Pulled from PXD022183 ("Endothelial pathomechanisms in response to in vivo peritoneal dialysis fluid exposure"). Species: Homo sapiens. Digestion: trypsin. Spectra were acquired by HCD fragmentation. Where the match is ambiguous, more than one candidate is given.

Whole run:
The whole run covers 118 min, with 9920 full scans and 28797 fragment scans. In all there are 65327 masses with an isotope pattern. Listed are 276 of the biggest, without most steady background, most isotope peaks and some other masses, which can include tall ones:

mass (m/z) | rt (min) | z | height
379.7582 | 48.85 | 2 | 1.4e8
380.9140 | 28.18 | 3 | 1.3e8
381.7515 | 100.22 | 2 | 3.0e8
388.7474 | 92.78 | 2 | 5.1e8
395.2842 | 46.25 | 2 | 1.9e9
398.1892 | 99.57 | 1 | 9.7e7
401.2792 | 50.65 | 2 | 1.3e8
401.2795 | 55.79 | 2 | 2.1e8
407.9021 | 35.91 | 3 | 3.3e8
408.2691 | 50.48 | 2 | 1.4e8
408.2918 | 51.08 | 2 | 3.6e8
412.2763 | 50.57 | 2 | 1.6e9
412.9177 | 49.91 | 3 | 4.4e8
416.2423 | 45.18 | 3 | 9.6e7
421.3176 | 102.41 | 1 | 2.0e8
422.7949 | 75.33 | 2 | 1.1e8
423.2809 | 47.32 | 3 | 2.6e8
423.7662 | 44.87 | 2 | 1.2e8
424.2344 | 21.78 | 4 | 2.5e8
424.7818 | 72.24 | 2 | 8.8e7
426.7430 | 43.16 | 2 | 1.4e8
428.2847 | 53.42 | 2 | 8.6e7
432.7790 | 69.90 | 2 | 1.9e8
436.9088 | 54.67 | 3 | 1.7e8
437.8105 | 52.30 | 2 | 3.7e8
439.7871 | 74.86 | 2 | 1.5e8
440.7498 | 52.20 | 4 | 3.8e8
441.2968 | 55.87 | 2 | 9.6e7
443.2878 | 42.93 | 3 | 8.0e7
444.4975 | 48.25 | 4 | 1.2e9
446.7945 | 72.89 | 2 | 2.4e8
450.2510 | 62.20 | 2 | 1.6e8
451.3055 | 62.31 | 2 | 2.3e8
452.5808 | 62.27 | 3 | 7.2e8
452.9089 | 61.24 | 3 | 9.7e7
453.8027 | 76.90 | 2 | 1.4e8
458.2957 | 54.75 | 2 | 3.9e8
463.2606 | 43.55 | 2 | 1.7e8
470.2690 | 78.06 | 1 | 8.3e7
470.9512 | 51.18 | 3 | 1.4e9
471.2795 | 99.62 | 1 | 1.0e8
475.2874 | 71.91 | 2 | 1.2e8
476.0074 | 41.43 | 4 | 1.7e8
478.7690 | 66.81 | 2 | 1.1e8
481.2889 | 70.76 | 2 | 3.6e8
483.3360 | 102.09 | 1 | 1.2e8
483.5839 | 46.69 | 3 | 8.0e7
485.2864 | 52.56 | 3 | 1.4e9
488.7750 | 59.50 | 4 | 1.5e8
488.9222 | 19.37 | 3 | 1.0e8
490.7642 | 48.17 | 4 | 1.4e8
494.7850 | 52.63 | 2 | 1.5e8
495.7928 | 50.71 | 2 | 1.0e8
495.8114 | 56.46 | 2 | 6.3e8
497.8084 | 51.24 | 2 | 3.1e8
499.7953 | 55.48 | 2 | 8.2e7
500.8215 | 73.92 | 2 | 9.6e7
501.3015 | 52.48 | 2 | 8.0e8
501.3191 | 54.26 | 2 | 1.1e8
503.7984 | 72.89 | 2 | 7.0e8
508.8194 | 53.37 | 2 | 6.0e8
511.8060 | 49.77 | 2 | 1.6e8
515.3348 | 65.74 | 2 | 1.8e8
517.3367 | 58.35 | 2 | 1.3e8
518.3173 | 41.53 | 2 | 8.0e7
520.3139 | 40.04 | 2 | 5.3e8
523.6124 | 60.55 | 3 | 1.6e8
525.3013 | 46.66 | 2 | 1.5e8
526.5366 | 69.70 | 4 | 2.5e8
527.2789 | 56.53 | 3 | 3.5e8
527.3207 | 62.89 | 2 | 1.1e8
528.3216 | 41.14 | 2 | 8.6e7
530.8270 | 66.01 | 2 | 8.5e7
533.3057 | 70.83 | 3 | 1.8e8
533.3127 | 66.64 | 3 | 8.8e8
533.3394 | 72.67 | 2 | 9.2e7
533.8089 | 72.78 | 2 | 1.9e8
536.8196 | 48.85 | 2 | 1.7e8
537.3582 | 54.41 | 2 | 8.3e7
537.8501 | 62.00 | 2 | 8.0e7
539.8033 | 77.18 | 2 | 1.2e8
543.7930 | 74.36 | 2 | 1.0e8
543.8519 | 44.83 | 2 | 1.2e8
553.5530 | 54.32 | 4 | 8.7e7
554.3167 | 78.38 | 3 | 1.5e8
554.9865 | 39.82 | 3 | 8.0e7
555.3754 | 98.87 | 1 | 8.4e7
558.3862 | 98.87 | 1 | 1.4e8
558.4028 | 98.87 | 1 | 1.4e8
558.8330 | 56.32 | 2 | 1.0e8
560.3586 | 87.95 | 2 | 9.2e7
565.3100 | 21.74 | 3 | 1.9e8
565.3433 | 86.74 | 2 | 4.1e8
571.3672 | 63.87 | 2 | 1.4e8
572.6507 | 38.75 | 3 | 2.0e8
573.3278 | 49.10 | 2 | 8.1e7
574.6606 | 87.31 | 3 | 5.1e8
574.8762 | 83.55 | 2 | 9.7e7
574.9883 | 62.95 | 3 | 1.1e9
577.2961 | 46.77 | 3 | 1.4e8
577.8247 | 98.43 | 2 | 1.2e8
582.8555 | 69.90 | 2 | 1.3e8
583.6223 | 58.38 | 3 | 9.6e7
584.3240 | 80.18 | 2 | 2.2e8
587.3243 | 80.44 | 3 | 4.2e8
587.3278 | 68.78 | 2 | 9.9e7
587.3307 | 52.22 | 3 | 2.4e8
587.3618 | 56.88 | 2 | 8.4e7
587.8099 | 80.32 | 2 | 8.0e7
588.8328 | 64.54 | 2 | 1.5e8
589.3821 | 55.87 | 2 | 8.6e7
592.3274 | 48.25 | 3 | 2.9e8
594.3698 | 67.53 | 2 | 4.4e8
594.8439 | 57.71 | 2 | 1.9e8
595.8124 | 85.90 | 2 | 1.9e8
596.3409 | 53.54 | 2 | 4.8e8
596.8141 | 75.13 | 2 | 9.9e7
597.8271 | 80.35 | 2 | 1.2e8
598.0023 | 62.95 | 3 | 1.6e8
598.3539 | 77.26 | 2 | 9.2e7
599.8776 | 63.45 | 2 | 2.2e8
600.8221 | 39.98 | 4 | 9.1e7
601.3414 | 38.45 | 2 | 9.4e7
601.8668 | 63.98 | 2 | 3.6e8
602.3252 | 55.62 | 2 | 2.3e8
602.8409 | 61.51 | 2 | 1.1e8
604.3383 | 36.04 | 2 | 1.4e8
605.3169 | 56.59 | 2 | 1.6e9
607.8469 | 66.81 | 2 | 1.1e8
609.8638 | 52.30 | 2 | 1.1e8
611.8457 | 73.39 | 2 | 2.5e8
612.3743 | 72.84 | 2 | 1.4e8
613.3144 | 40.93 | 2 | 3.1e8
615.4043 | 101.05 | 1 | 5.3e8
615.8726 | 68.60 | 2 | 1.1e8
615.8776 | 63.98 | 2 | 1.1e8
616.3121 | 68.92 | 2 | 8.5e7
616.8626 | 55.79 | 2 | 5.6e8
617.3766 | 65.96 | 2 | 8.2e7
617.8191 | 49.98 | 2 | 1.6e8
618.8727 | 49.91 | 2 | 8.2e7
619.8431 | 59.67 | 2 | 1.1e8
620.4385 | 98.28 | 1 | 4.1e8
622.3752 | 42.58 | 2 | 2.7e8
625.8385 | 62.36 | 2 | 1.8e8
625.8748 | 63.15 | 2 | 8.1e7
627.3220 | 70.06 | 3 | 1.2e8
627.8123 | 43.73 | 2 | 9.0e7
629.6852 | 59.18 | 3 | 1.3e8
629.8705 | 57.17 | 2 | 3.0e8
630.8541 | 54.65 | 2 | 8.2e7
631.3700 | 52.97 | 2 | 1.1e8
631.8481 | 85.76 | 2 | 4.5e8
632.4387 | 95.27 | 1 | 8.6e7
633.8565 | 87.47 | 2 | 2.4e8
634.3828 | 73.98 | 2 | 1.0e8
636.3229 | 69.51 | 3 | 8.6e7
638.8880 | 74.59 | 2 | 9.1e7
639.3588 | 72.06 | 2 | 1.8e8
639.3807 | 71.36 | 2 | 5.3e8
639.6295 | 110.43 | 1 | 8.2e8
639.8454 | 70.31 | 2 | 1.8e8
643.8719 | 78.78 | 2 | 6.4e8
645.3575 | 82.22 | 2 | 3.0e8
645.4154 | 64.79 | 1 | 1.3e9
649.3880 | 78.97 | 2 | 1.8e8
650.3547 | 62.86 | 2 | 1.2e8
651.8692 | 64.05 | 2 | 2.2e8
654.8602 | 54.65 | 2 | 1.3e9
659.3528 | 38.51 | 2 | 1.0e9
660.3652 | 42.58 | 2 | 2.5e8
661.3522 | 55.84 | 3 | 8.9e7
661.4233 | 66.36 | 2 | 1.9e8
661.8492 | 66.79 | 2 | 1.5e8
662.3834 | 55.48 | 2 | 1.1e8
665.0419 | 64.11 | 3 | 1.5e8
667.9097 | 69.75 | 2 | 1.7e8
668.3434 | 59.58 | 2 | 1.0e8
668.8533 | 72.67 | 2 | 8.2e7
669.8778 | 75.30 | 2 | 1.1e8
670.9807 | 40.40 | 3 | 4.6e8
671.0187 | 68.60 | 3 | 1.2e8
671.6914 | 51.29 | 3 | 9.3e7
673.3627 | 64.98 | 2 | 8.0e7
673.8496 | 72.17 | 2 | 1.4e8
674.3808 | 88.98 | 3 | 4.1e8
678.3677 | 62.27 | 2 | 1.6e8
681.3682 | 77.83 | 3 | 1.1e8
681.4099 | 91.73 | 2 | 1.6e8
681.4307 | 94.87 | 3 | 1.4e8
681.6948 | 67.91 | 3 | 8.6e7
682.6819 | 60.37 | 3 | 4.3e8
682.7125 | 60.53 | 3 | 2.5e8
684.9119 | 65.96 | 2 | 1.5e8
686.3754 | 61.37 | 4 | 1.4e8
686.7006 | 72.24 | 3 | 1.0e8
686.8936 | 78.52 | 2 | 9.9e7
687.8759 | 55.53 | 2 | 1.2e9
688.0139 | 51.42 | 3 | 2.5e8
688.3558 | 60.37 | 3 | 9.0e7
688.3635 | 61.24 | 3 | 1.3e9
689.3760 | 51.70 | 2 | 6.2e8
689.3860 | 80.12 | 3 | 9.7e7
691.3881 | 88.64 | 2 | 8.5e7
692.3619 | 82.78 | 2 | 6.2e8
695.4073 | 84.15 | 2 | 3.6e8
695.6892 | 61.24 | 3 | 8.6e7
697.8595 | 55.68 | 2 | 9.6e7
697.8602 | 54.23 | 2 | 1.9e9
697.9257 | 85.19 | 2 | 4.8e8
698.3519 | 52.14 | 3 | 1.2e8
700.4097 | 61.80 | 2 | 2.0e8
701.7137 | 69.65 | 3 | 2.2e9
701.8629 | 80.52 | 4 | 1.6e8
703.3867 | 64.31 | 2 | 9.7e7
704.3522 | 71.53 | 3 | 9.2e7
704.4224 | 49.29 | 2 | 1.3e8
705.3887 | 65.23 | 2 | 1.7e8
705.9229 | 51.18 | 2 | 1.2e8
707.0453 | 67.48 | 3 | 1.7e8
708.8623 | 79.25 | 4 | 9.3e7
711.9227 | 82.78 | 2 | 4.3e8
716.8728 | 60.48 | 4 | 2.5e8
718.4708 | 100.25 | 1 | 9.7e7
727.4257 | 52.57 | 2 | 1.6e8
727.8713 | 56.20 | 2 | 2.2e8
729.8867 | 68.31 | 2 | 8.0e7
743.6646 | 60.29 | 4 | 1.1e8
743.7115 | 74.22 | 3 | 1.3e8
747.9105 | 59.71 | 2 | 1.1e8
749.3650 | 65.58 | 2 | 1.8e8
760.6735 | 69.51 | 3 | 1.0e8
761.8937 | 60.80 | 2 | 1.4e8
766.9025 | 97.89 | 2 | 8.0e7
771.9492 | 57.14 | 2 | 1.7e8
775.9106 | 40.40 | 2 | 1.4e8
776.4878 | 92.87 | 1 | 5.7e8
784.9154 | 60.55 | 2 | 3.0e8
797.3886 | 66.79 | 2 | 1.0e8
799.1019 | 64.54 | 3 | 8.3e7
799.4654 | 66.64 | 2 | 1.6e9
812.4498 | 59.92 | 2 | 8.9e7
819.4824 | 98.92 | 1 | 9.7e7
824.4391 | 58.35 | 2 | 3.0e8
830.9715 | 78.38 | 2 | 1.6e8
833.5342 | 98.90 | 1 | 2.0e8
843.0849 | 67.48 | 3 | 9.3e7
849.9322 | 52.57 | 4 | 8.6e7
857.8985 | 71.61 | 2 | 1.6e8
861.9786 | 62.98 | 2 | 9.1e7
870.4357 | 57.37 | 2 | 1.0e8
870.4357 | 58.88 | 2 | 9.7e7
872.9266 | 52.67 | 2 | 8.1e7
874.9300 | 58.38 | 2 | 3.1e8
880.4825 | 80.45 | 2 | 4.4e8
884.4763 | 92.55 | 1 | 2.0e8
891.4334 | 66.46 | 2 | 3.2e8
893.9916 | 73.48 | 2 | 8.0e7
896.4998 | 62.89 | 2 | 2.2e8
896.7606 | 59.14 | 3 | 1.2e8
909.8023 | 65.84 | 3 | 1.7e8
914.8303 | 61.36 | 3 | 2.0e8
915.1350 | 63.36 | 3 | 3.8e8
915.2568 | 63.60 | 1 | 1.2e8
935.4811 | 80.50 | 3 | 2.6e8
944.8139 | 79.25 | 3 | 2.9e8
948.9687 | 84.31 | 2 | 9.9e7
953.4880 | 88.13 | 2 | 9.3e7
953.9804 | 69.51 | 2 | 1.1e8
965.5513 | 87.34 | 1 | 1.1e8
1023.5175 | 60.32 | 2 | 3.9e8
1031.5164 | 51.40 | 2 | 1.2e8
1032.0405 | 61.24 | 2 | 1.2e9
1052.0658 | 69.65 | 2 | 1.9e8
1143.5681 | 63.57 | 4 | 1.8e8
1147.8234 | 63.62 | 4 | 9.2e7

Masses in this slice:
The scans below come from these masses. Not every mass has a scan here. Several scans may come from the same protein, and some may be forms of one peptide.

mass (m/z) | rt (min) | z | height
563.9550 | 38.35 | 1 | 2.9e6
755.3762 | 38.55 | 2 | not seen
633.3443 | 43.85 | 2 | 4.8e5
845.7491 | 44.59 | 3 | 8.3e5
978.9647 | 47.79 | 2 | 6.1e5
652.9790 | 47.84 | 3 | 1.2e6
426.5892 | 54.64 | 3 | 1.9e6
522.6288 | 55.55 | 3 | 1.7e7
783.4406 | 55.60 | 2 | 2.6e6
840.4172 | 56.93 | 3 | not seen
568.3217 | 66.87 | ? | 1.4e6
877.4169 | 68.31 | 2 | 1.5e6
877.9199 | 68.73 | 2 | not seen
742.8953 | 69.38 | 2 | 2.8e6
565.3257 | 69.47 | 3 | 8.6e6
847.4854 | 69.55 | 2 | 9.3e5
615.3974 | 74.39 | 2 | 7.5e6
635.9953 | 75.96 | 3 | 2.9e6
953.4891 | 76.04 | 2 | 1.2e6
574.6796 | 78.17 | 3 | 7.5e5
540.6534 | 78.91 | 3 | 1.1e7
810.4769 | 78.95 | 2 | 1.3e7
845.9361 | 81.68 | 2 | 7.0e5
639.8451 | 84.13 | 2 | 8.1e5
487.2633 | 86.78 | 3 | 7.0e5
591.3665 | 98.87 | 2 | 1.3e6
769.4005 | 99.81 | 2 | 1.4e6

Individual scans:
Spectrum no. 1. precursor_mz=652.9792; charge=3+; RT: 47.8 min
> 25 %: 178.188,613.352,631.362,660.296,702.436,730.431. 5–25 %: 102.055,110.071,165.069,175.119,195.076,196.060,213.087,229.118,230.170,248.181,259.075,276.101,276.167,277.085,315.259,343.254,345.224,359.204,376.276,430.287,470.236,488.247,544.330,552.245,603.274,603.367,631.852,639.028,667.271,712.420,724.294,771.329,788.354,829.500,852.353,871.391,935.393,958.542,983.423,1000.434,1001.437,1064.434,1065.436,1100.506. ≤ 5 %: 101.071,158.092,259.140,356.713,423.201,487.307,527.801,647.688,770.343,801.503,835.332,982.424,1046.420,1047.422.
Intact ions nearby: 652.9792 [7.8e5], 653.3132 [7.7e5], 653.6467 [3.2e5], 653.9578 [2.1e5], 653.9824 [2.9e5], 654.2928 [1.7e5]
Best hit: [TMT6plex]-ISGGSVVEM[Oxidation]QGDEM[Oxidation]TR - almost certain, 99%
From: Isocitrate dehydrogenase [NADP] cytoplasmic (IDH1, O75874)
What each peak is: {"101.071": "Q immonium", "102.055": "E immonium", "158.092": "y1-NH3", "175.119": "y1", "229.118": "internal-VE", "230.170": "whole tag", "259.075": "internal-EM[Oxidation]-H2O", "259.140": "y2-NH3", "276.101": "internal-M[Oxidation]Q", "276.167": "y2", "277.085": "internal-EM[Oxidation]", "315.259": "a1", "343.254": "b1", "359.204": "y3-CH4SO", "423.201": "y3", "430.287": "b2", "487.307": "b3", "488.247": "y4-CH4SO", "544.330": "b4", "552.245": "y4", "603.274": "y5-CH4SO", "603.367": "a5", "613.352": "b5-H2O", "631.362": "b5", "660.296": "y6-CH4SO", "667.271": "y5", "702.436": "a6", "712.420": "b6-H2O", "724.294": "y6", "730.431": "b6", "788.354": "y7-CH4SO", "801.503": "a7", "829.500": "b7", "835.332": "y7-NH3", "852.353": "y7", "935.393": "y8-CH4SO", "958.542": "b8", "1064.434": "y9-CH4SO", "1065.436": "y9-CH4SO M+1"}

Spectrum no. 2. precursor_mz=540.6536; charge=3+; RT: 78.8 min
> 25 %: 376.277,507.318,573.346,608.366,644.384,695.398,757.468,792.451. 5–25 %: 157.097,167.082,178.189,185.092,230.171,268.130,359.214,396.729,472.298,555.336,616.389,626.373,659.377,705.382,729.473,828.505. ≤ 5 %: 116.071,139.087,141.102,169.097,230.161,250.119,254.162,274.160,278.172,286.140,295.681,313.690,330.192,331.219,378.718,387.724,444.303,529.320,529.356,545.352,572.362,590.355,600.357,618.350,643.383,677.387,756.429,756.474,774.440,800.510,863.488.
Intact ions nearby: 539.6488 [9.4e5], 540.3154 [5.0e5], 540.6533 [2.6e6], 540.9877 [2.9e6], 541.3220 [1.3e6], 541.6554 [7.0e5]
Best hit: [TMT6plex]-EITALAPSTMK[TMT6plex] - almost certain, 99%
From: Actin, cytoplasmic 1 (ACTB, P60709) (or a close relative)
What each peak is: {"141.102": "internal-AP-CO", "157.097": "internal-PS-CO", "167.082": "internal-PS-H2O", "169.097": "internal-AP", "185.092": "internal-PS", "230.171": "whole tag", "254.162": "y2^2+", "268.130": "internal-PST-H2O", "286.140": "internal-PST", "295.681": "y3-H2O^2+", "331.219": "a1", "359.214": "b1", "376.277": "y1", "387.724": "y5-H2O^2+", "396.729": "y5^2+", "444.303": "a2", "472.298": "b2", "507.318": "y2", "545.352": "a3", "555.336": "b3-H2O", "573.346": "b3", "590.355": "y3-H2O", "608.366": "y3", "616.389": "a4", "626.373": "b4-H2O", "644.384": "b4", "677.387": "y4-H2O", "695.398": "y4", "729.473": "a5", "757.468": "b5", "774.440": "y5-H2O", "792.451": "y5", "800.510": "a6", "828.505": "b6", "863.488": "y6"}

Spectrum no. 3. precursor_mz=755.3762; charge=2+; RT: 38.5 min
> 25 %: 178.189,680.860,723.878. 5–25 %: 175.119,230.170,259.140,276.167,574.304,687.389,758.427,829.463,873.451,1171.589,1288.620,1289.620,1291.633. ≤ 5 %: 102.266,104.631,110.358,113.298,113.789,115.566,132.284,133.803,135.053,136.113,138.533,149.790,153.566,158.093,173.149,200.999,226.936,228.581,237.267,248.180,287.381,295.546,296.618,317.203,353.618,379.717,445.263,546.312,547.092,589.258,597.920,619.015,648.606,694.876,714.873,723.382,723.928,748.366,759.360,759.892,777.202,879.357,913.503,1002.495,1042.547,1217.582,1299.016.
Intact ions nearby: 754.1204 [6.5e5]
Best hit: [TMT6plex]-SQELAAM[Oxidation]EETR - almost certain, 99%
From: Pleckstrin homology-like domain family B member 2 (PHLDB2, Q86SQ0)
What each peak is: {"158.093": "y1-NH3", "175.119": "y1", "230.170": "whole tag", "259.140": "y2-NH3", "276.167": "y2", "317.203": "b1", "445.263": "b2", "546.312": "a3", "574.304": "b3", "687.389": "b4", "758.427": "b5", "759.360": "y7-CH4SO", "829.463": "b6"}

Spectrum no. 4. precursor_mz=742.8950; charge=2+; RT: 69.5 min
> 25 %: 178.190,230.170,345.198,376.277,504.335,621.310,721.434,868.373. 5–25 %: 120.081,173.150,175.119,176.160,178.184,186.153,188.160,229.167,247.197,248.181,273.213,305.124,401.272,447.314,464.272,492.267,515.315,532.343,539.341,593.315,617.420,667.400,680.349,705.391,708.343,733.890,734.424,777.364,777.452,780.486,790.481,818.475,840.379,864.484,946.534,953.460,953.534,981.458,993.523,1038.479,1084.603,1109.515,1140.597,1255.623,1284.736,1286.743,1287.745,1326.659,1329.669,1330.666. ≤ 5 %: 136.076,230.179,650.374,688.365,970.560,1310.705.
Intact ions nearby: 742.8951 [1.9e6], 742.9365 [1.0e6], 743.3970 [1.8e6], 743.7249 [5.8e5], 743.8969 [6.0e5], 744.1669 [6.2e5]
Best hit: [TMT6plex]-DFESC[Carbamidomethyl]LGAK[TMT6plex] - almost certain, 99%
From: Cytoplasmic aconitate hydratase (ACO1, P21399)
What each peak is: {"120.081": "F immonium", "230.170": "whole tag", "345.198": "b1", "376.277": "y1", "447.314": "y2", "464.272": "a2", "492.267": "b2", "504.335": "y3", "593.315": "a3", "617.420": "y4", "621.310": "b3", "680.349": "a4", "708.343": "b4", "733.890": "prec-H2O^2+", "777.452": "y5", "840.379": "a5", "864.484": "y6", "868.373": "b5", "953.460": "a6", "981.458": "b6", "993.523": "y7", "1038.479": "b7", "1109.515": "b8", "1140.597": "y8"}

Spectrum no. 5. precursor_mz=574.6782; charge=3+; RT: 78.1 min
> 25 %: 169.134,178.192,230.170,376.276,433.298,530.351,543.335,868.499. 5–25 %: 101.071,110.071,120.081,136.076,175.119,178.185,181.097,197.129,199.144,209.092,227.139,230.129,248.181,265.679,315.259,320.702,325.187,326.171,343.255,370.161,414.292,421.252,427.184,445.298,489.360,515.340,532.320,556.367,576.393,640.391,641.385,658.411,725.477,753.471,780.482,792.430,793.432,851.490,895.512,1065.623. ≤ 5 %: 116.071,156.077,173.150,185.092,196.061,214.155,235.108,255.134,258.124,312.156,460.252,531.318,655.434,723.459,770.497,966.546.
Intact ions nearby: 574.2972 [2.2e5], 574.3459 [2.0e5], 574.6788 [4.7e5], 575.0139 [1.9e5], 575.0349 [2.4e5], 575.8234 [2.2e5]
Best hit: [TMT6plex]-LAEPLDPVQPGK[TMT6plex] - almost certain, 99%
From: Cytoplasmic aconitate hydratase (ACO1, P21399)
What each peak is: {"101.071": "Q immonium", "169.134": "internal-PV-CO", "197.129": "internal-PV", "230.170": "whole tag", "265.679": "y3^2+", "312.156": "internal-DPV", "315.259": "a1", "325.187": "internal-PVQ", "326.171": "internal-PLD", "343.255": "b1", "376.276": "y1", "414.292": "b2", "433.298": "y2", "515.340": "a3", "530.351": "y3", "543.335": "b3", "640.391": "b4", "641.385": "y4-NH3", "658.411": "y4", "725.477": "a5", "753.471": "b5", "868.499": "b6", "1065.623": "y8-NH3"}

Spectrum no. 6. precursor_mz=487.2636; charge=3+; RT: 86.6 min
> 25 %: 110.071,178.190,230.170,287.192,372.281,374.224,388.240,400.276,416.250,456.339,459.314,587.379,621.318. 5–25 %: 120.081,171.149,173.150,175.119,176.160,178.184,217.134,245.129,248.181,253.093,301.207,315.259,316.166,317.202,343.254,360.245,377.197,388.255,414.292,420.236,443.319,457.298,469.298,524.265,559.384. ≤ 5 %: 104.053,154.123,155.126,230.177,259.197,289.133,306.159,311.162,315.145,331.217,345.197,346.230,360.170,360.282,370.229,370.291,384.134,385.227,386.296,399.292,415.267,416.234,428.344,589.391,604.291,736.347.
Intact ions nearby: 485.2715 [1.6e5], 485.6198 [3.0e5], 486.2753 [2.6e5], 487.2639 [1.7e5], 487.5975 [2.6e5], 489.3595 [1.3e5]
Best hit: [TMT6plex]-IIMHDPFAMR - almost certain, 99%
From: Phosphoenolpyruvate carboxykinase [GTP], mitochondrial (PCK2, Q16822) (or a close relative)
What each peak is: {"104.053": "M immonium", "110.071": "H immonium", "120.081": "F immonium", "175.119": "y1", "230.170": "whole tag", "289.133": "y2-NH3", "306.159": "y2", "311.162": "y5^2+", "315.259": "a1", "316.166": "internal-PFA", "343.254": "b1", "360.170": "y3-NH3", "377.197": "y3", "384.134": "internal-MHD", "420.236": "b5^2+", "428.344": "a2", "456.339": "b2", "524.265": "y4", "559.384": "a3", "587.379": "b3", "604.291": "y5-NH3", "621.318": "y5", "736.347": "y6"}

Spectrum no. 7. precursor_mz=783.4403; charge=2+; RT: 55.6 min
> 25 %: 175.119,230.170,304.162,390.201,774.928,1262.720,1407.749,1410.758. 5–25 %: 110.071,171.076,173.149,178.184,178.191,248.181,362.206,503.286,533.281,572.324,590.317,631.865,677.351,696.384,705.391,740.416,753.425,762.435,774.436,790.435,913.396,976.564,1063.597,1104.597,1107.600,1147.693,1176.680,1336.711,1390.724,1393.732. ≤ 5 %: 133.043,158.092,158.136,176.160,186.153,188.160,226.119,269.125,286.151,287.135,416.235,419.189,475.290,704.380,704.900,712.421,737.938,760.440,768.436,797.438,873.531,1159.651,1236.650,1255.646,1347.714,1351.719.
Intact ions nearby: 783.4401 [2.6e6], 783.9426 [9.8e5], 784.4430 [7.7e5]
Best hit: [TMT6plex]-C[Carbamidomethyl]LSSLK[TMT6plex]DER - almost certain, 99%
From: 6-phosphogluconate dehydrogenase, decarboxylating (PGD, P52209)
What each peak is: {"133.043": "C(cam) immonium", "158.092": "y1-NH3", "175.119": "y1", "230.170": "whole tag", "286.151": "y2-H2O", "287.135": "y2-NH3", "304.162": "y2", "362.206": "a1", "390.201": "b1", "419.189": "y3", "475.290": "a2", "503.286": "b2", "590.317": "b3", "631.865": "b7^2+", "677.351": "b4", "696.384": "b8^2+", "762.435": "a5", "774.436": "prec-H2O^2+", "774.928": "prec-NH3^2+", "790.435": "b5", "976.564": "y6", "1063.597": "y7", "1147.693": "b6", "1159.651": "y8-NH3", "1176.680": "y8", "1262.720": "b7"}

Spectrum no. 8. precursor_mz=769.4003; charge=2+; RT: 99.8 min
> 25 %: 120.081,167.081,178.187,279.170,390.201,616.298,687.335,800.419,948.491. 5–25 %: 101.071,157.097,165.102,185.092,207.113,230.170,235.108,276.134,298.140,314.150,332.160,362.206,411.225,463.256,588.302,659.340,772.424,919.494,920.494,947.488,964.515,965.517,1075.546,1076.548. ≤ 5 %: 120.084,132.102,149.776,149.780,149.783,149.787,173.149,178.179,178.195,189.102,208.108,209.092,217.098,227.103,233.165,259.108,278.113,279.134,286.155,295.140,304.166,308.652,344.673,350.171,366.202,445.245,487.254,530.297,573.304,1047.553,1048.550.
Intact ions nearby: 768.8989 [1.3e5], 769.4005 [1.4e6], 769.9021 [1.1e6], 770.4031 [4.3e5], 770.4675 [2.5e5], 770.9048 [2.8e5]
Best hit: [TMT6plex]-C[Carbamidomethyl]PEALFQPSFL - more likely than not, 70%; [TMT6plex]-C[Carbamidomethyl]PEAIFQPSFL - less likely, 30%
From: Actin, cytoplasmic 1 (ACTB, P60709) (or a close relative)
What each peak is (top candidate): {"101.071": "Q immonium", "120.081": "F immonium", "132.102": "y1", "157.097": "internal-PS-CO", "167.081": "internal-PS-H2O", "185.092": "internal-PS", "207.113": "internal-SF-CO", "209.092": "internal-PE-H2O", "217.098": "internal-SF-H2O", "227.103": "internal-PE", "230.170": "whole tag", "235.108": "internal-SF", "276.134": "internal-FQ", "279.170": "y2", "298.140": "internal-PEA", "314.150": "internal-PSF-H2O", "332.160": "internal-PSF", "362.206": "a1", "366.202": "y3", "390.201": "b1", "411.225": "internal-PEAL", "445.245": "y4-H2O", "463.256": "y4", "487.254": "b2", "573.304": "y5-H2O", "588.302": "a3", "616.298": "b3", "659.340": "a4", "687.335": "b4", "772.424": "a5", "800.419": "b5", "919.494": "a6", "947.488": "b6", "1047.553": "a7", "1048.550": "a7 M+1", "1075.546": "b7"}

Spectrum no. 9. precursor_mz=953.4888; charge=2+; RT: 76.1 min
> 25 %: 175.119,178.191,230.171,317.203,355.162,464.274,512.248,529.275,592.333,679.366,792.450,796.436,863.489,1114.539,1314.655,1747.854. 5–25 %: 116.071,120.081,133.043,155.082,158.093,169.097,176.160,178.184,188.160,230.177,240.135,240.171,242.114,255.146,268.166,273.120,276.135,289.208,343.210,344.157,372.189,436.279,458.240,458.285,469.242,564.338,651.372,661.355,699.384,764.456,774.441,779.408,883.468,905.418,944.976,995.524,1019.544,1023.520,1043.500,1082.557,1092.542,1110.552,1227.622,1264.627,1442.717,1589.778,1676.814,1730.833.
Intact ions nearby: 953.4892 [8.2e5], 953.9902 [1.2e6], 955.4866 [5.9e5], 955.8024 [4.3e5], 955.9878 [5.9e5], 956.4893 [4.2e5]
Best hit: [TMT6plex]-SFQSLAC[Carbamidomethyl]SPGLPAADR - almost certain, 99%
From: PDZ and LIM domain protein 2 (PDLIM2, Q96JY6)
What each peak is: {"120.081": "F immonium", "133.043": "C(cam) immonium", "155.082": "internal-PG", "158.093": "y1-NH3", "169.097": "internal-PA", "175.119": "y1", "230.171": "whole tag", "240.135": "internal-PAA", "242.114": "internal-SPG", "268.166": "internal-PGL", "273.120": "y2-NH3", "276.135": "internal-FQ", "289.208": "a1", "317.203": "b1", "344.157": "y3-NH3", "355.162": "internal-PAAD", "436.279": "a2", "464.274": "b2", "512.248": "y5-NH3", "529.275": "y5", "564.338": "a3", "592.333": "b3", "651.372": "a4", "661.355": "b4-H2O", "679.366": "b4", "699.384": "y7", "764.456": "a5", "774.441": "b5-H2O", "779.408": "y8-NH3", "792.450": "b5", "796.436": "y8", "863.489": "b6", "883.468": "y9", "944.976": "prec-NH3^2+", "995.524": "a7", "1023.520": "b7", "1043.500": "y10", "1082.557": "a8", "1092.542": "b8-H2O", "1110.552": "b8", "1114.539": "y11", "1227.622": "y12", "1264.627": "b10", "1314.655": "y13", "1442.717": "y14", "1589.778": "y15"}

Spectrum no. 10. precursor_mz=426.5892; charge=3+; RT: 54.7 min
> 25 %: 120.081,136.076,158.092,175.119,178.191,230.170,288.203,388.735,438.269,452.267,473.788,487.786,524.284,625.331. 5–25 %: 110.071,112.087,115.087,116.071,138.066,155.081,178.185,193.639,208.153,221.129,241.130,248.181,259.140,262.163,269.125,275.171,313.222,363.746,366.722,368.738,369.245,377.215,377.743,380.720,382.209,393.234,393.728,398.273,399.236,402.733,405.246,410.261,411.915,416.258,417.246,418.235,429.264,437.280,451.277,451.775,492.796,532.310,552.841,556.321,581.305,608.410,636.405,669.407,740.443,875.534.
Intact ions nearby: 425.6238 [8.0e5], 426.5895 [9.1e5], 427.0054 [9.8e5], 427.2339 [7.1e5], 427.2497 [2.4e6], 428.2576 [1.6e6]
Best hit: [TMT6plex]-RGPLTFTTR - almost certain, 99%
From: Myosin-14 (MYH14, Q7Z406)
What each peak is: {"112.087": "R-NH3 immonium", "120.081": "F immonium", "158.092": "y1-NH3", "175.119": "y1", "193.639": "b1^2+", "230.170": "whole tag", "259.140": "y2-NH3", "262.163": "b3-NH3^2+", "368.738": "b5-H2O^2+", "377.215": "y3", "377.743": "b5^2+", "418.235": "y7^2+", "451.277": "b6^2+", "492.796": "b7-H2O^2+", "524.284": "y4", "625.331": "y5", "636.405": "b4-NH3"}

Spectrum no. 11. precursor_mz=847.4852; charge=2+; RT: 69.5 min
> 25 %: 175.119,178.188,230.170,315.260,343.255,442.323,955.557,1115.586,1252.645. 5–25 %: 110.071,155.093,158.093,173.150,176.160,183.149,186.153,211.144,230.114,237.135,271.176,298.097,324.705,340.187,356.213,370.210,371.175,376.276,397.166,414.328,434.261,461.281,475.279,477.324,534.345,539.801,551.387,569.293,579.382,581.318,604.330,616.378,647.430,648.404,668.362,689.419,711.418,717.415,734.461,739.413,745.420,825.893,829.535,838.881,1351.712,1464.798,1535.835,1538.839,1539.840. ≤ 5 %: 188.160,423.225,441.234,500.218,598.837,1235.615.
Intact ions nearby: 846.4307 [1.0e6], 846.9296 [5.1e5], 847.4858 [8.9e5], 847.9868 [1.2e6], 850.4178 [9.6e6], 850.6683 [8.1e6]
Best hit: [TMT6plex]-LVHC[Carbamidomethyl]PIETQVLR - almost certain, 99%
From: Retinoic acid receptor responder protein 2 (RARRES2, Q99969)
What each peak is: {"110.071": "H immonium", "158.093": "y1-NH3", "175.119": "y1", "183.149": "internal-PI-CO", "211.144": "internal-PI", "230.114": "internal-TQ", "230.170": "whole tag", "237.135": "internal-VH", "271.176": "y2-NH3", "298.097": "internal-HC[Carbamidomethyl]", "315.260": "a1", "340.187": "internal-PIE", "343.255": "b1", "371.175": "internal-C[Carbamidomethyl]PI", "397.166": "internal-VHC[Carbamidomethyl]", "414.328": "a2", "441.234": "internal-PIET", "442.323": "b2", "475.279": "b6^2+", "500.218": "internal-C[Carbamidomethyl]PIE", "539.801": "b7^2+", "551.387": "a3", "569.293": "internal-PIETQ", "579.382": "b3", "581.318": "b8-H2O^2+", "616.378": "y5", "668.362": "internal-PIETQV", "711.418": "a4", "739.413": "b4", "745.420": "y6", "955.557": "y8", "1115.586": "y9", "1235.615": "y10-NH3", "1252.645": "y10", "1351.712": "y11"}

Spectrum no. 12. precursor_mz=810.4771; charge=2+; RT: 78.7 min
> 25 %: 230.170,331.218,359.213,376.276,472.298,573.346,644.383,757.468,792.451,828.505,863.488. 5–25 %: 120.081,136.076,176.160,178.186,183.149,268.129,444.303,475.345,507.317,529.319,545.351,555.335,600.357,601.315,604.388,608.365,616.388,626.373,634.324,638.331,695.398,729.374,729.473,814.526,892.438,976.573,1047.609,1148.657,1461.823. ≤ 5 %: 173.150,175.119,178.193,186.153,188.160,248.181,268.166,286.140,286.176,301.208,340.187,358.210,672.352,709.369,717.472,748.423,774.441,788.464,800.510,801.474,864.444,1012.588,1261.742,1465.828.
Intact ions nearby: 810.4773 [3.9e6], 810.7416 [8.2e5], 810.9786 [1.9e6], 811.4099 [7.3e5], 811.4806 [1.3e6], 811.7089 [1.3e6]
The same neutral mass as scan 2, in a different charge state and at about the same time. The peaks in common include that scan's b5, b6, y1, y2, y3, y4, y5 and y6.
Best hit: [TMT6plex]-EITALAPSTMK[TMT6plex] - almost certain, 99%
From: Actin, cytoplasmic 1 (ACTB, P60709) (or a close relative)
What each peak is: {"230.170": "whole tag", "268.129": "internal-PST-H2O", "268.166": "internal-ITA-H2O", "286.140": "internal-PST", "286.176": "internal-ITA", "331.218": "a1", "359.213": "b1", "376.276": "y1", "444.303": "a2", "472.298": "b2", "507.317": "y2", "545.351": "a3", "555.335": "b3-H2O", "573.346": "b3", "608.365": "y3", "616.388": "a4", "626.373": "b4-H2O", "644.383": "b4", "695.398": "y4", "729.473": "a5", "757.468": "b5", "774.441": "y5-H2O", "792.451": "y5", "800.510": "a6", "801.474": "prec-H2O^2+", "828.505": "b6", "863.488": "y6", "976.573": "y7", "1012.588": "b8", "1047.609": "y8", "1148.657": "y9", "1261.742": "y10"}
Probable co-eluting peptide: [TMT6plex]-AANDAGYFNDEM[Oxidation]APIEVK[TMT6plex] (3+), giving y2 475.345, b4 601.315, y3 604.388, b5 672.352, y4 717.472, b6 729.374, y5 814.526, b7 892.438

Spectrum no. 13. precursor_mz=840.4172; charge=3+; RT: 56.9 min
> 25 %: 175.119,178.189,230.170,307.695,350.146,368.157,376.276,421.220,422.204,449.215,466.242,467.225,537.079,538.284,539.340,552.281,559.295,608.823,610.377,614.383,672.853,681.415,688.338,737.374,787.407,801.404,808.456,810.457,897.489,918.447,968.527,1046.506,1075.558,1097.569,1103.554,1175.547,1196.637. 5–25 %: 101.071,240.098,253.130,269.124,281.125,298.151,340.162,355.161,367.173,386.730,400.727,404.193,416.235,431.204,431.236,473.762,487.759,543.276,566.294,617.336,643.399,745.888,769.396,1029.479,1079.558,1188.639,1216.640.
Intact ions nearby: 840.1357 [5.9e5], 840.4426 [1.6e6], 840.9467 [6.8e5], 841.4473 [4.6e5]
Best hit: [TMT6plex]-RLDGESSELQEQMVEQQQR - almost certain, 99%
From: Myosin-14 (MYH14, Q7Z406)
What each peak is: {"101.071": "Q immonium", "175.119": "y1", "230.170": "whole tag", "307.695": "b3^2+", "400.727": "b5^2+", "431.236": "y3", "487.759": "b7^2+", "543.276": "b8-H2O^2+", "552.281": "b8^2+", "559.295": "y4", "608.823": "b9^2+", "614.383": "b3", "672.853": "b10^2+", "688.338": "y5", "737.374": "b11^2+", "769.396": "y6-H2O", "787.407": "y6", "801.404": "b12^2+", "918.447": "y7", "1029.479": "y8-NH3", "1046.506": "y8", "1075.558": "a8", "1103.554": "b8", "1175.547": "y9", "1188.639": "a9", "1216.640": "b9"}

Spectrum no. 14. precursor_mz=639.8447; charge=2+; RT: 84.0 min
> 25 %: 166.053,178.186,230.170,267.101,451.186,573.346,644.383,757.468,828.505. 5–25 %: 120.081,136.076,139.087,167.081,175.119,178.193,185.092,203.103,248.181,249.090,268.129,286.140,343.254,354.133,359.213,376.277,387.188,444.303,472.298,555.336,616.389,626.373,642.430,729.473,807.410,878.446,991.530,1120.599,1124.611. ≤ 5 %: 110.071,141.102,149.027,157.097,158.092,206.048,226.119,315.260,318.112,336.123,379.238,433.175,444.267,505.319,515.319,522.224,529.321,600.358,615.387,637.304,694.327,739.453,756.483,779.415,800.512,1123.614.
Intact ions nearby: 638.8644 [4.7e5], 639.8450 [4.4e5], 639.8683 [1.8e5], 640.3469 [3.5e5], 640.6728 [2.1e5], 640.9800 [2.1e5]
Compared with scan 2, the neutral mass is about 341.26 Da lighter. Recurring here: that scan's b1, b2, b3, b4, b5 and b6. Shifted by that mass: scan 2's y2 to 166.053 (y1 here), y3 to 267.101 (y2 here), y4 to 354.133 (y3 here), y5 to 451.186 (y4 here), y6 to 522.224 (y5 here).
Best hit: [TMT6plex]-EITALAPSTM[Oxidation] - almost certain, 99%
From: Actin, cytoplasmic 1 (ACTB, P60709) (or a close relative)
What each peak is: {"157.097": "internal-PS-CO", "166.053": "y1", "167.081": "internal-PS-H2O", "185.092": "internal-PS", "203.103": "y2-CH4SO", "230.170": "whole tag", "249.090": "y2-H2O", "267.101": "y2", "268.129": "internal-PST-H2O", "286.140": "internal-PST", "336.123": "y3-H2O", "354.133": "y3", "359.213": "b1", "387.188": "y4-CH4SO", "433.175": "y4-H2O", "444.303": "a2", "451.186": "y4", "472.298": "b2", "522.224": "y5", "555.336": "b3-H2O", "573.346": "b3", "616.389": "a4", "626.373": "b4-H2O", "644.383": "b4", "729.473": "a5", "739.453": "b5-H2O", "757.468": "b5", "800.512": "a6", "828.505": "b6"}

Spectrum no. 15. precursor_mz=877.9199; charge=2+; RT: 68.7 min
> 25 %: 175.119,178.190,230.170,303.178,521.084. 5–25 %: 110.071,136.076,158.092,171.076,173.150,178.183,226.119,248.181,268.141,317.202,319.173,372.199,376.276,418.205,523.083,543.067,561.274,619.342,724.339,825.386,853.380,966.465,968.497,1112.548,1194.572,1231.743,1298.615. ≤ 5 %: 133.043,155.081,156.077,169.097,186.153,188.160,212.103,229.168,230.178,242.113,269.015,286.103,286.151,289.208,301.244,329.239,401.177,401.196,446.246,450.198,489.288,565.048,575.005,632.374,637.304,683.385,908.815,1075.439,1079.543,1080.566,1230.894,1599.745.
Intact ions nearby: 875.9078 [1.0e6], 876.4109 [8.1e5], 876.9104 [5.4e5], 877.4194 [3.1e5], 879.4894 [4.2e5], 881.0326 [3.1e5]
Best hit: [TMT6plex]-SEDYELLC[Carbamidomethyl]PN[Deamidated]GAR picked at isotope +1 - highly likely, 90%
From: Melanotransferrin (MELTF, P08582)
What each peak is: {"133.043": "C(cam) immonium", "136.076": "Y immonium", "158.092": "y1-NH3", "175.119": "y1", "230.170": "whole tag", "286.151": "y3-NH3", "289.208": "a1", "303.178": "y3", "317.202": "b1", "401.177": "y4-NH3", "418.205": "y4", "446.246": "b2", "561.274": "b3", "724.339": "b4", "825.386": "a5", "853.380": "b5", "966.465": "b6", "1079.543": "b7"}

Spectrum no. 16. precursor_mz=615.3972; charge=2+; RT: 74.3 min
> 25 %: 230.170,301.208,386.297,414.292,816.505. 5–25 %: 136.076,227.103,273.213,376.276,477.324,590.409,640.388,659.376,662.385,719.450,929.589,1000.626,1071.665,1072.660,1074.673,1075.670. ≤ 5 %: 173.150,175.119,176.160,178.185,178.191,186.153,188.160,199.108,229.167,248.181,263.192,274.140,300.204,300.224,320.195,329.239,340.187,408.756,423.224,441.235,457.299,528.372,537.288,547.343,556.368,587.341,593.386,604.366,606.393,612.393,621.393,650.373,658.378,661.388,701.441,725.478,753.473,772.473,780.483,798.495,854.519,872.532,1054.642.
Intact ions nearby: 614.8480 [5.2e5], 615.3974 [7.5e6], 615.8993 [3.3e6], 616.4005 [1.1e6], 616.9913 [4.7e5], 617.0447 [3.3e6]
Best hit: [TMT6plex]-ALPELTK[TMT6plex] - highly likely, 95%; [TMT6plex]-AIPELTK[TMT6plex] - less likely, 5%
From: Junction plakoglobin (JUP, P14923) (or a close relative)
What each peak is (top candidate): {"199.108": "internal-PE-CO", "227.103": "internal-PE", "230.170": "whole tag", "273.213": "a1", "301.208": "b1", "340.187": "internal-LPE", "376.276": "y1", "386.297": "a2", "408.756": "y5^2+", "414.292": "b2", "441.235": "internal-PELT", "477.324": "y2", "590.409": "y3", "606.393": "prec-H2O^2+", "612.393": "a4", "640.388": "b4", "701.441": "y4-H2O", "719.450": "y4", "725.478": "a5", "753.473": "b5", "798.495": "y5-H2O", "816.505": "y5", "854.519": "b6", "929.589": "y6"}

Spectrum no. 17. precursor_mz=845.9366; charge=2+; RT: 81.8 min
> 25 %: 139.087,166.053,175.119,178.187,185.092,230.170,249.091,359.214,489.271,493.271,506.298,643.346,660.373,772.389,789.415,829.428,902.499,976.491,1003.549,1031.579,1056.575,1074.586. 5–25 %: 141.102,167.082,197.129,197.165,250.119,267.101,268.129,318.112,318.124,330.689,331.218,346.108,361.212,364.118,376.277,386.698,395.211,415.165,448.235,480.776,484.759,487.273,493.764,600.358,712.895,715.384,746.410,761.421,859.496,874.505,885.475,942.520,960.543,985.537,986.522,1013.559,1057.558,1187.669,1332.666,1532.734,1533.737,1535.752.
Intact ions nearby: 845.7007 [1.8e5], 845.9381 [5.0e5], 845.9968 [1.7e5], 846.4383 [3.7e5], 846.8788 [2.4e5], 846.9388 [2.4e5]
Best hit: [TMT6plex]-EQIDNLATELC[Carbamidomethyl]R - almost certain, 99%
From: SNARE-associated protein Snapin (SNAPIN, O95295)
What each peak is: {"175.119": "y1", "230.170": "whole tag", "318.124": "y2-NH3", "331.218": "a1", "359.214": "b1", "448.235": "y3", "487.273": "b2", "600.358": "b3", "715.384": "b4", "829.428": "b5", "942.520": "b6", "976.491": "y8", "1332.666": "y11"}

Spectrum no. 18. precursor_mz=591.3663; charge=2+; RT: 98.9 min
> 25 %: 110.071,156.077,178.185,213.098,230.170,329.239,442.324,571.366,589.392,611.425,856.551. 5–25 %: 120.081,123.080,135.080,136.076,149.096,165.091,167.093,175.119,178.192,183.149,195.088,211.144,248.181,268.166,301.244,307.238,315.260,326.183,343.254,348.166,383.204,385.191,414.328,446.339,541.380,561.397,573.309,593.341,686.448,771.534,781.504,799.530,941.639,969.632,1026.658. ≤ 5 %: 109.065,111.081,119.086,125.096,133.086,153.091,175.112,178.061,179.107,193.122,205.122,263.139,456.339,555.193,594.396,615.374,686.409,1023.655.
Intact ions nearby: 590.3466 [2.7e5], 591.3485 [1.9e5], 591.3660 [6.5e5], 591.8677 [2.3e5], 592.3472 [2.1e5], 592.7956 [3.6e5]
Best hit: [TMT6plex]-VLFPLGLGH - almost certain, 99%
From: Ubiquinone biosynthesis monooxygenase COQ6, mitochondrial (COQ6, Q9Y2Z9)
What each peak is: {"110.071": "H immonium", "120.081": "F immonium", "156.077": "y1", "183.149": "internal-PL-CO", "195.088": "y2-H2O", "211.144": "internal-PL", "213.098": "y2", "230.170": "whole tag", "268.166": "internal-PLG", "301.244": "a1", "326.183": "y3", "329.239": "b1", "383.204": "y4", "414.328": "a2", "442.324": "b2", "561.397": "a3", "589.392": "b3", "593.341": "y6", "686.448": "b4", "771.534": "a5", "799.530": "b5", "856.551": "b6", "941.639": "a7", "969.632": "b7", "1026.658": "b8"}

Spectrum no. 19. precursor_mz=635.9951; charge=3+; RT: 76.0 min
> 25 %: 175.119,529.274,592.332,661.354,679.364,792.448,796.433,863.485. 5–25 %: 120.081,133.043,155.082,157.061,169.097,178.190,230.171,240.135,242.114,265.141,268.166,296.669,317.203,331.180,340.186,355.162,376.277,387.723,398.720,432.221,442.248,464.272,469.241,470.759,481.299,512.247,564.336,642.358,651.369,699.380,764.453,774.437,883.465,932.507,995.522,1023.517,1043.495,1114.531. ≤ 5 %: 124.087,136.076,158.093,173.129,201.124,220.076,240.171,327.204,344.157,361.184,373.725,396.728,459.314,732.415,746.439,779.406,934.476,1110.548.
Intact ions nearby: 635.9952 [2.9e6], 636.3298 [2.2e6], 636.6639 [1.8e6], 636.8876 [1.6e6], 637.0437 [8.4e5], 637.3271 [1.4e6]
The same neutral mass as scan 9, at another charge and at about the same time. The peaks in common include that scan's b8, y1, y5, y7, y8, y9, y10 and y11.
Best hit: [TMT6plex]-SFQSLAC[Carbamidomethyl]SPGLPAADR - almost certain, 99%
From: PDZ and LIM domain protein 2 (PDLIM2, Q96JY6)
What each peak is: {"120.081": "F immonium", "133.043": "C(cam) immonium", "155.082": "internal-PG", "158.093": "y1-NH3", "169.097": "internal-PA", "173.129": "internal-SL-CO", "175.119": "y1", "201.124": "internal-SL", "230.171": "whole tag", "240.135": "internal-PAA", "242.114": "internal-SPG", "265.141": "y5^2+", "268.166": "internal-PGL", "317.203": "b1", "344.157": "y3-NH3", "355.162": "internal-PAAD", "361.184": "y3", "398.720": "y8^2+", "432.221": "y4", "464.272": "b2", "512.247": "y5-NH3", "529.274": "y5", "564.336": "a3", "592.332": "b3", "642.358": "y6", "651.369": "a4", "661.354": "b4-H2O", "679.364": "b4", "699.380": "y7", "764.453": "a5", "774.437": "b5-H2O", "779.406": "y8-NH3", "792.448": "b5", "796.433": "y8", "863.485": "b6", "883.465": "y9", "995.522": "a7", "1023.517": "b7", "1043.495": "y10", "1110.548": "b8", "1114.531": "y11"}

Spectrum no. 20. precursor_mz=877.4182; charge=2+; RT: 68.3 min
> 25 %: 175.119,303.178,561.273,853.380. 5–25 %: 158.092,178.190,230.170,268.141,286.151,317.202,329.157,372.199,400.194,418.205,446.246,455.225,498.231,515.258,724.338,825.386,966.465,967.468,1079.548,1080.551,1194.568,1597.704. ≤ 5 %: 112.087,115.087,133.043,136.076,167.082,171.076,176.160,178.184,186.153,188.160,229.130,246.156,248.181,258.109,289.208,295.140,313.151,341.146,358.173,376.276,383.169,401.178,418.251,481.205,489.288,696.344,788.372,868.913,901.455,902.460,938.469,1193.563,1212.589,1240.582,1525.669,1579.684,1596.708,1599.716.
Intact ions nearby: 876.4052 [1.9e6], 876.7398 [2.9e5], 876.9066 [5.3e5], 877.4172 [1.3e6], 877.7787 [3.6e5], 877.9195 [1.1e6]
Best hit: [TMT6plex]-SEDYELLC[Carbamidomethyl]PN[Deamidated]GAR - almost certain, 99%
From: Melanotransferrin (MELTF, P08582)
What each peak is: {"112.087": "R-NH3 immonium", "133.043": "C(cam) immonium", "136.076": "Y immonium", "158.092": "y1-NH3", "175.119": "y1", "229.130": "y2-NH3", "230.170": "whole tag", "246.156": "y2", "286.151": "y3-NH3", "289.208": "a1", "303.178": "y3", "317.202": "b1", "341.146": "internal-PN[Deamidated]GA", "400.194": "y4-H2O", "401.178": "y4-NH3", "418.205": "y4", "418.251": "a2", "446.246": "b2", "498.231": "y5-NH3", "515.258": "y5", "561.273": "b3", "696.344": "a4", "724.338": "b4", "788.372": "y7", "825.386": "a5", "853.380": "b5", "868.913": "prec-NH3^2+", "901.455": "y8", "938.469": "a6", "966.465": "b6", "1079.548": "b7", "1193.563": "y10"}

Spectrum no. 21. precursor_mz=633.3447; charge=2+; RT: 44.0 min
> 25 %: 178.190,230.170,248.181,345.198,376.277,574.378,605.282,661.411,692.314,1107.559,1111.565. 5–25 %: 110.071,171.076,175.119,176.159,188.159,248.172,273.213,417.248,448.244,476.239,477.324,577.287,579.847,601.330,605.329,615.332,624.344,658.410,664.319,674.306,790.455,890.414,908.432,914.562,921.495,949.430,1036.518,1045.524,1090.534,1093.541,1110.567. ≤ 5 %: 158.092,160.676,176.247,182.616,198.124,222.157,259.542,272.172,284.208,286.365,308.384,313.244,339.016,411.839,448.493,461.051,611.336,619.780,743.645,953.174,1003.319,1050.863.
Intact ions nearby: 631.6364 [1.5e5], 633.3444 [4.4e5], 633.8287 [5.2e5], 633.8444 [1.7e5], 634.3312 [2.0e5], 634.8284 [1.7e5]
Best hit: [TMT6plex]-DMESPTK[TMT6plex] - almost certain, 99%
From: Microtubule-associated protein 4 (MAP4, P27816)
What each peak is: {"230.170": "whole tag", "345.198": "b1", "376.277": "y1", "448.244": "a2", "476.239": "b2", "477.324": "y2", "574.378": "y3", "577.287": "a3", "605.282": "b3", "624.344": "prec-H2O^2+", "661.411": "y4", "664.319": "a4", "674.306": "b4-H2O", "692.314": "b4", "790.455": "y5", "890.414": "b6", "921.495": "y6"}

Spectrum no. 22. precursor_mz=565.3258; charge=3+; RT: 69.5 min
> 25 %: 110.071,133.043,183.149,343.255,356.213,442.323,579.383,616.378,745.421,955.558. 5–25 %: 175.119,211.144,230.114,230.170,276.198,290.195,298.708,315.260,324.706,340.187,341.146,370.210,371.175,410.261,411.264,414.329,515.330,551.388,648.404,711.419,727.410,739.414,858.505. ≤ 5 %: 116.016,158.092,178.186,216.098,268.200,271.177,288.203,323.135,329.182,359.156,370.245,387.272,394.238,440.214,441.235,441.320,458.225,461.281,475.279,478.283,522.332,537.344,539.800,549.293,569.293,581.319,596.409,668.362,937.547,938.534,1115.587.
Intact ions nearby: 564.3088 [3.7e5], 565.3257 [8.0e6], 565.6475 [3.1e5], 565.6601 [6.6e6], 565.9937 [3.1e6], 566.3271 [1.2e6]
Same neutral mass as scan 11, in a different charge state and at about the same time. Recurring here: that scan's b4, b6^2+, b7^2+, y1, y5, y6, y8 and y9.
Best hit: [TMT6plex]-LVHC[Carbamidomethyl]PIETQVLR - almost certain, 99%
From: Retinoic acid receptor responder protein 2 (RARRES2, Q99969)
What each peak is: {"110.071": "H immonium", "133.043": "C(cam) immonium", "158.092": "y1-NH3", "175.119": "y1", "183.149": "internal-PI-CO", "211.144": "internal-PI", "230.114": "internal-TQ", "230.170": "whole tag", "271.177": "y2-NH3", "288.203": "y2", "290.195": "b3^2+", "315.260": "a1", "329.182": "internal-TQV", "340.187": "internal-PIE", "341.146": "internal-ETQ-H2O", "343.255": "b1", "359.156": "internal-ETQ", "370.210": "b4^2+", "370.245": "y3-NH3", "371.175": "internal-C[Carbamidomethyl]PI", "387.272": "y3", "414.329": "a2", "441.235": "internal-PIET", "442.323": "b2", "458.225": "internal-ETQV", "475.279": "b6^2+", "478.283": "y8^2+", "515.330": "y4", "539.800": "b7^2+", "549.293": "y9-H2O^2+", "551.388": "a3", "569.293": "internal-PIETQ", "579.383": "b3", "581.319": "b8-H2O^2+", "616.378": "y5", "668.362": "internal-PIETQV", "711.419": "a4", "727.410": "y6-H2O", "739.414": "b4", "745.421": "y6", "858.505": "y7", "937.547": "y8-H2O", "938.534": "y8-NH3", "955.558": "y8", "1115.587": "y9"}

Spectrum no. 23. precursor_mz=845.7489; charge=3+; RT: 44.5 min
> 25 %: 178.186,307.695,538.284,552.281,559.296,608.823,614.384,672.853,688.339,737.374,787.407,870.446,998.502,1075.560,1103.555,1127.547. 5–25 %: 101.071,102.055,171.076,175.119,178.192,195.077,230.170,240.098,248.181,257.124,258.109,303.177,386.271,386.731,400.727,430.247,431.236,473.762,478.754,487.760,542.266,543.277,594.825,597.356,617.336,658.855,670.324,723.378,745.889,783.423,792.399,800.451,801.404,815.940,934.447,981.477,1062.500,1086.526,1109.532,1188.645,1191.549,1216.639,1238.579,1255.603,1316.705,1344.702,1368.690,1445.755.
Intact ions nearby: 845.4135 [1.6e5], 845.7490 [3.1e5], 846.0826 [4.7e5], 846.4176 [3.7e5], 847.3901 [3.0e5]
Relative to scan 13, the neutral mass is about 16.00 Da heavier. The peaks in common include that scan's b10^2+, b11^2+, b12^2+, y1, y3, y4, y5 and y6. Shifted by that mass: that scan's y7 to 934.447, y8 to 1062.500, y9 to 1191.549.
Best hit: [TMT6plex]-RLDGESSELQEQM[Oxidation]VEQQQR - almost certain, 99%
From: Myosin-14 (MYH14, Q7Z406)
What each peak is: {"101.071": "Q immonium", "102.055": "E immonium", "175.119": "y1", "230.170": "whole tag", "240.098": "internal-QE-H2O", "257.124": "internal-QQ", "258.109": "internal-QE", "303.177": "y2", "307.695": "b3^2+", "386.271": "b1", "400.727": "b5^2+", "431.236": "y3", "478.754": "b7-H2O^2+", "487.760": "b7^2+", "542.266": "y4-NH3", "543.277": "b8-H2O^2+", "552.281": "b8^2+", "559.296": "y4", "597.356": "b3-NH3", "608.823": "b9^2+", "614.384": "b3", "670.324": "y5-H2O", "672.853": "b10^2+", "688.339": "y5", "737.374": "b11^2+", "783.423": "b5-NH3", "787.407": "y6", "792.399": "b12-H2O^2+", "800.451": "b5", "801.404": "b12^2+", "870.446": "b6-NH3", "934.447": "y7", "998.502": "y8-CH4SO", "1062.500": "y8", "1075.560": "a8", "1086.526": "b8-NH3", "1103.555": "b8", "1127.547": "y9-CH4SO", "1188.645": "a9", "1191.549": "y9", "1216.639": "b9", "1255.603": "y10-CH4SO", "1316.705": "a10", "1344.702": "b10", "1368.690": "y11-CH4SO"}

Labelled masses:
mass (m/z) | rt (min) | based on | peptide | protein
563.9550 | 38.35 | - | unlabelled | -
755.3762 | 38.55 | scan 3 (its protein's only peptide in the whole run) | [TMT6plex]-SQELAAM[Oxidation]EETR | PHLDB2 (rests on one peptide)
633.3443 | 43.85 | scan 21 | [TMT6plex]-DMESPTK[TMT6plex] | MAP4
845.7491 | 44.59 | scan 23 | [TMT6plex]-RLDGESSELQEQM[Oxidation]VEQQQR | MYH14
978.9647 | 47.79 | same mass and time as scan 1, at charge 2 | [TMT6plex]-ISGGSVVEM[Oxidation]QGDEM[Oxidation]TR | IDH1
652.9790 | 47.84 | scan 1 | [TMT6plex]-ISGGSVVEM[Oxidation]QGDEM[Oxidation]TR | IDH1
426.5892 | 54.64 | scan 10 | [TMT6plex]-RGPLTFTTR | MYH14
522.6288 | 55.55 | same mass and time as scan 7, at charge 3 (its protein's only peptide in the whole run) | [TMT6plex]-C[Carbamidomethyl]LSSLK[TMT6plex]DER | PGD (rests on one peptide)
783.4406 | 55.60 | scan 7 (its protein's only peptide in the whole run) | [TMT6plex]-C[Carbamidomethyl]LSSLK[TMT6plex]DER | PGD (rests on one peptide)
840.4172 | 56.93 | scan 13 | [TMT6plex]-RLDGESSELQEQMVEQQQR | MYH14
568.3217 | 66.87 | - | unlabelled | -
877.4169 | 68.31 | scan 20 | [TMT6plex]-SEDYELLC[Carbamidomethyl]PN[Deamidated]GAR | MELTF
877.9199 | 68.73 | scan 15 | [TMT6plex]-SEDYELLC[Carbamidomethyl]PN[Deamidated]GAR picked at isotope +1 | MELTF
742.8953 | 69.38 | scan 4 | [TMT6plex]-DFESC[Carbamidomethyl]LGAK[TMT6plex] | ACO1
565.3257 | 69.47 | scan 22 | [TMT6plex]-LVHC[Carbamidomethyl]PIETQVLR | RARRES2
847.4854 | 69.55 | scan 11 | [TMT6plex]-LVHC[Carbamidomethyl]PIETQVLR | RARRES2
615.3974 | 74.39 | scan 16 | [TMT6plex]-ALPELTK[TMT6plex] | JUP (or a close relative)
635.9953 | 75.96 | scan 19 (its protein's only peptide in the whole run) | [TMT6plex]-SFQSLAC[Carbamidomethyl]SPGLPAADR | PDLIM2 (rests on one peptide)
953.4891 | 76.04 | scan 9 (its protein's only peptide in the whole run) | [TMT6plex]-SFQSLAC[Carbamidomethyl]SPGLPAADR | PDLIM2 (rests on one peptide)
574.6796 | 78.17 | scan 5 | [TMT6plex]-LAEPLDPVQPGK[TMT6plex] | ACO1
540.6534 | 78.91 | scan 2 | [TMT6plex]-EITALAPSTMK[TMT6plex] | ACTB (or a close relative)
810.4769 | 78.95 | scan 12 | [TMT6plex]-EITALAPSTMK[TMT6plex] | ACTB (or a close relative)
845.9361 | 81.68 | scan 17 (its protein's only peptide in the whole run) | [TMT6plex]-EQIDNLATELC[Carbamidomethyl]R | SNAPIN (rests on one peptide)
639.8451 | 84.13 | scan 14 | [TMT6plex]-EITALAPSTM[Oxidation] | ACTB (or a close relative)
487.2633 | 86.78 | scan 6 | [TMT6plex]-IIMHDPFAMR | PCK2 (or a close relative)
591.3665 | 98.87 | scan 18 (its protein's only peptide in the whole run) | [TMT6plex]-VLFPLGLGH | COQ6 (rests on one peptide)
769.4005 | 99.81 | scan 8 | [TMT6plex]-C[Carbamidomethyl]PEALFQPSFL (I or L uncertain) | ACTB (or a close relative)

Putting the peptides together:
- Scans 2, 8, 12 and 14: 3 peptides of Actin, cytoplasmic 1 (ACTB, P60709). These scans cover residues 257-267 and 316-326 of its 375 residues. Each could also come from a close relative.
- Scans 4 and 5: 2 peptides of Cytoplasmic aconitate hydratase (ACO1, P21399). These scans cover residues 8-19 and 388-396 of its 889 residues.
- Scans 10, 13 and 23: 2 peptides of Myosin-14 (MYH14, Q7Z406). These scans cover residues 1076-1094 and 1947-1955 of its 1995 residues.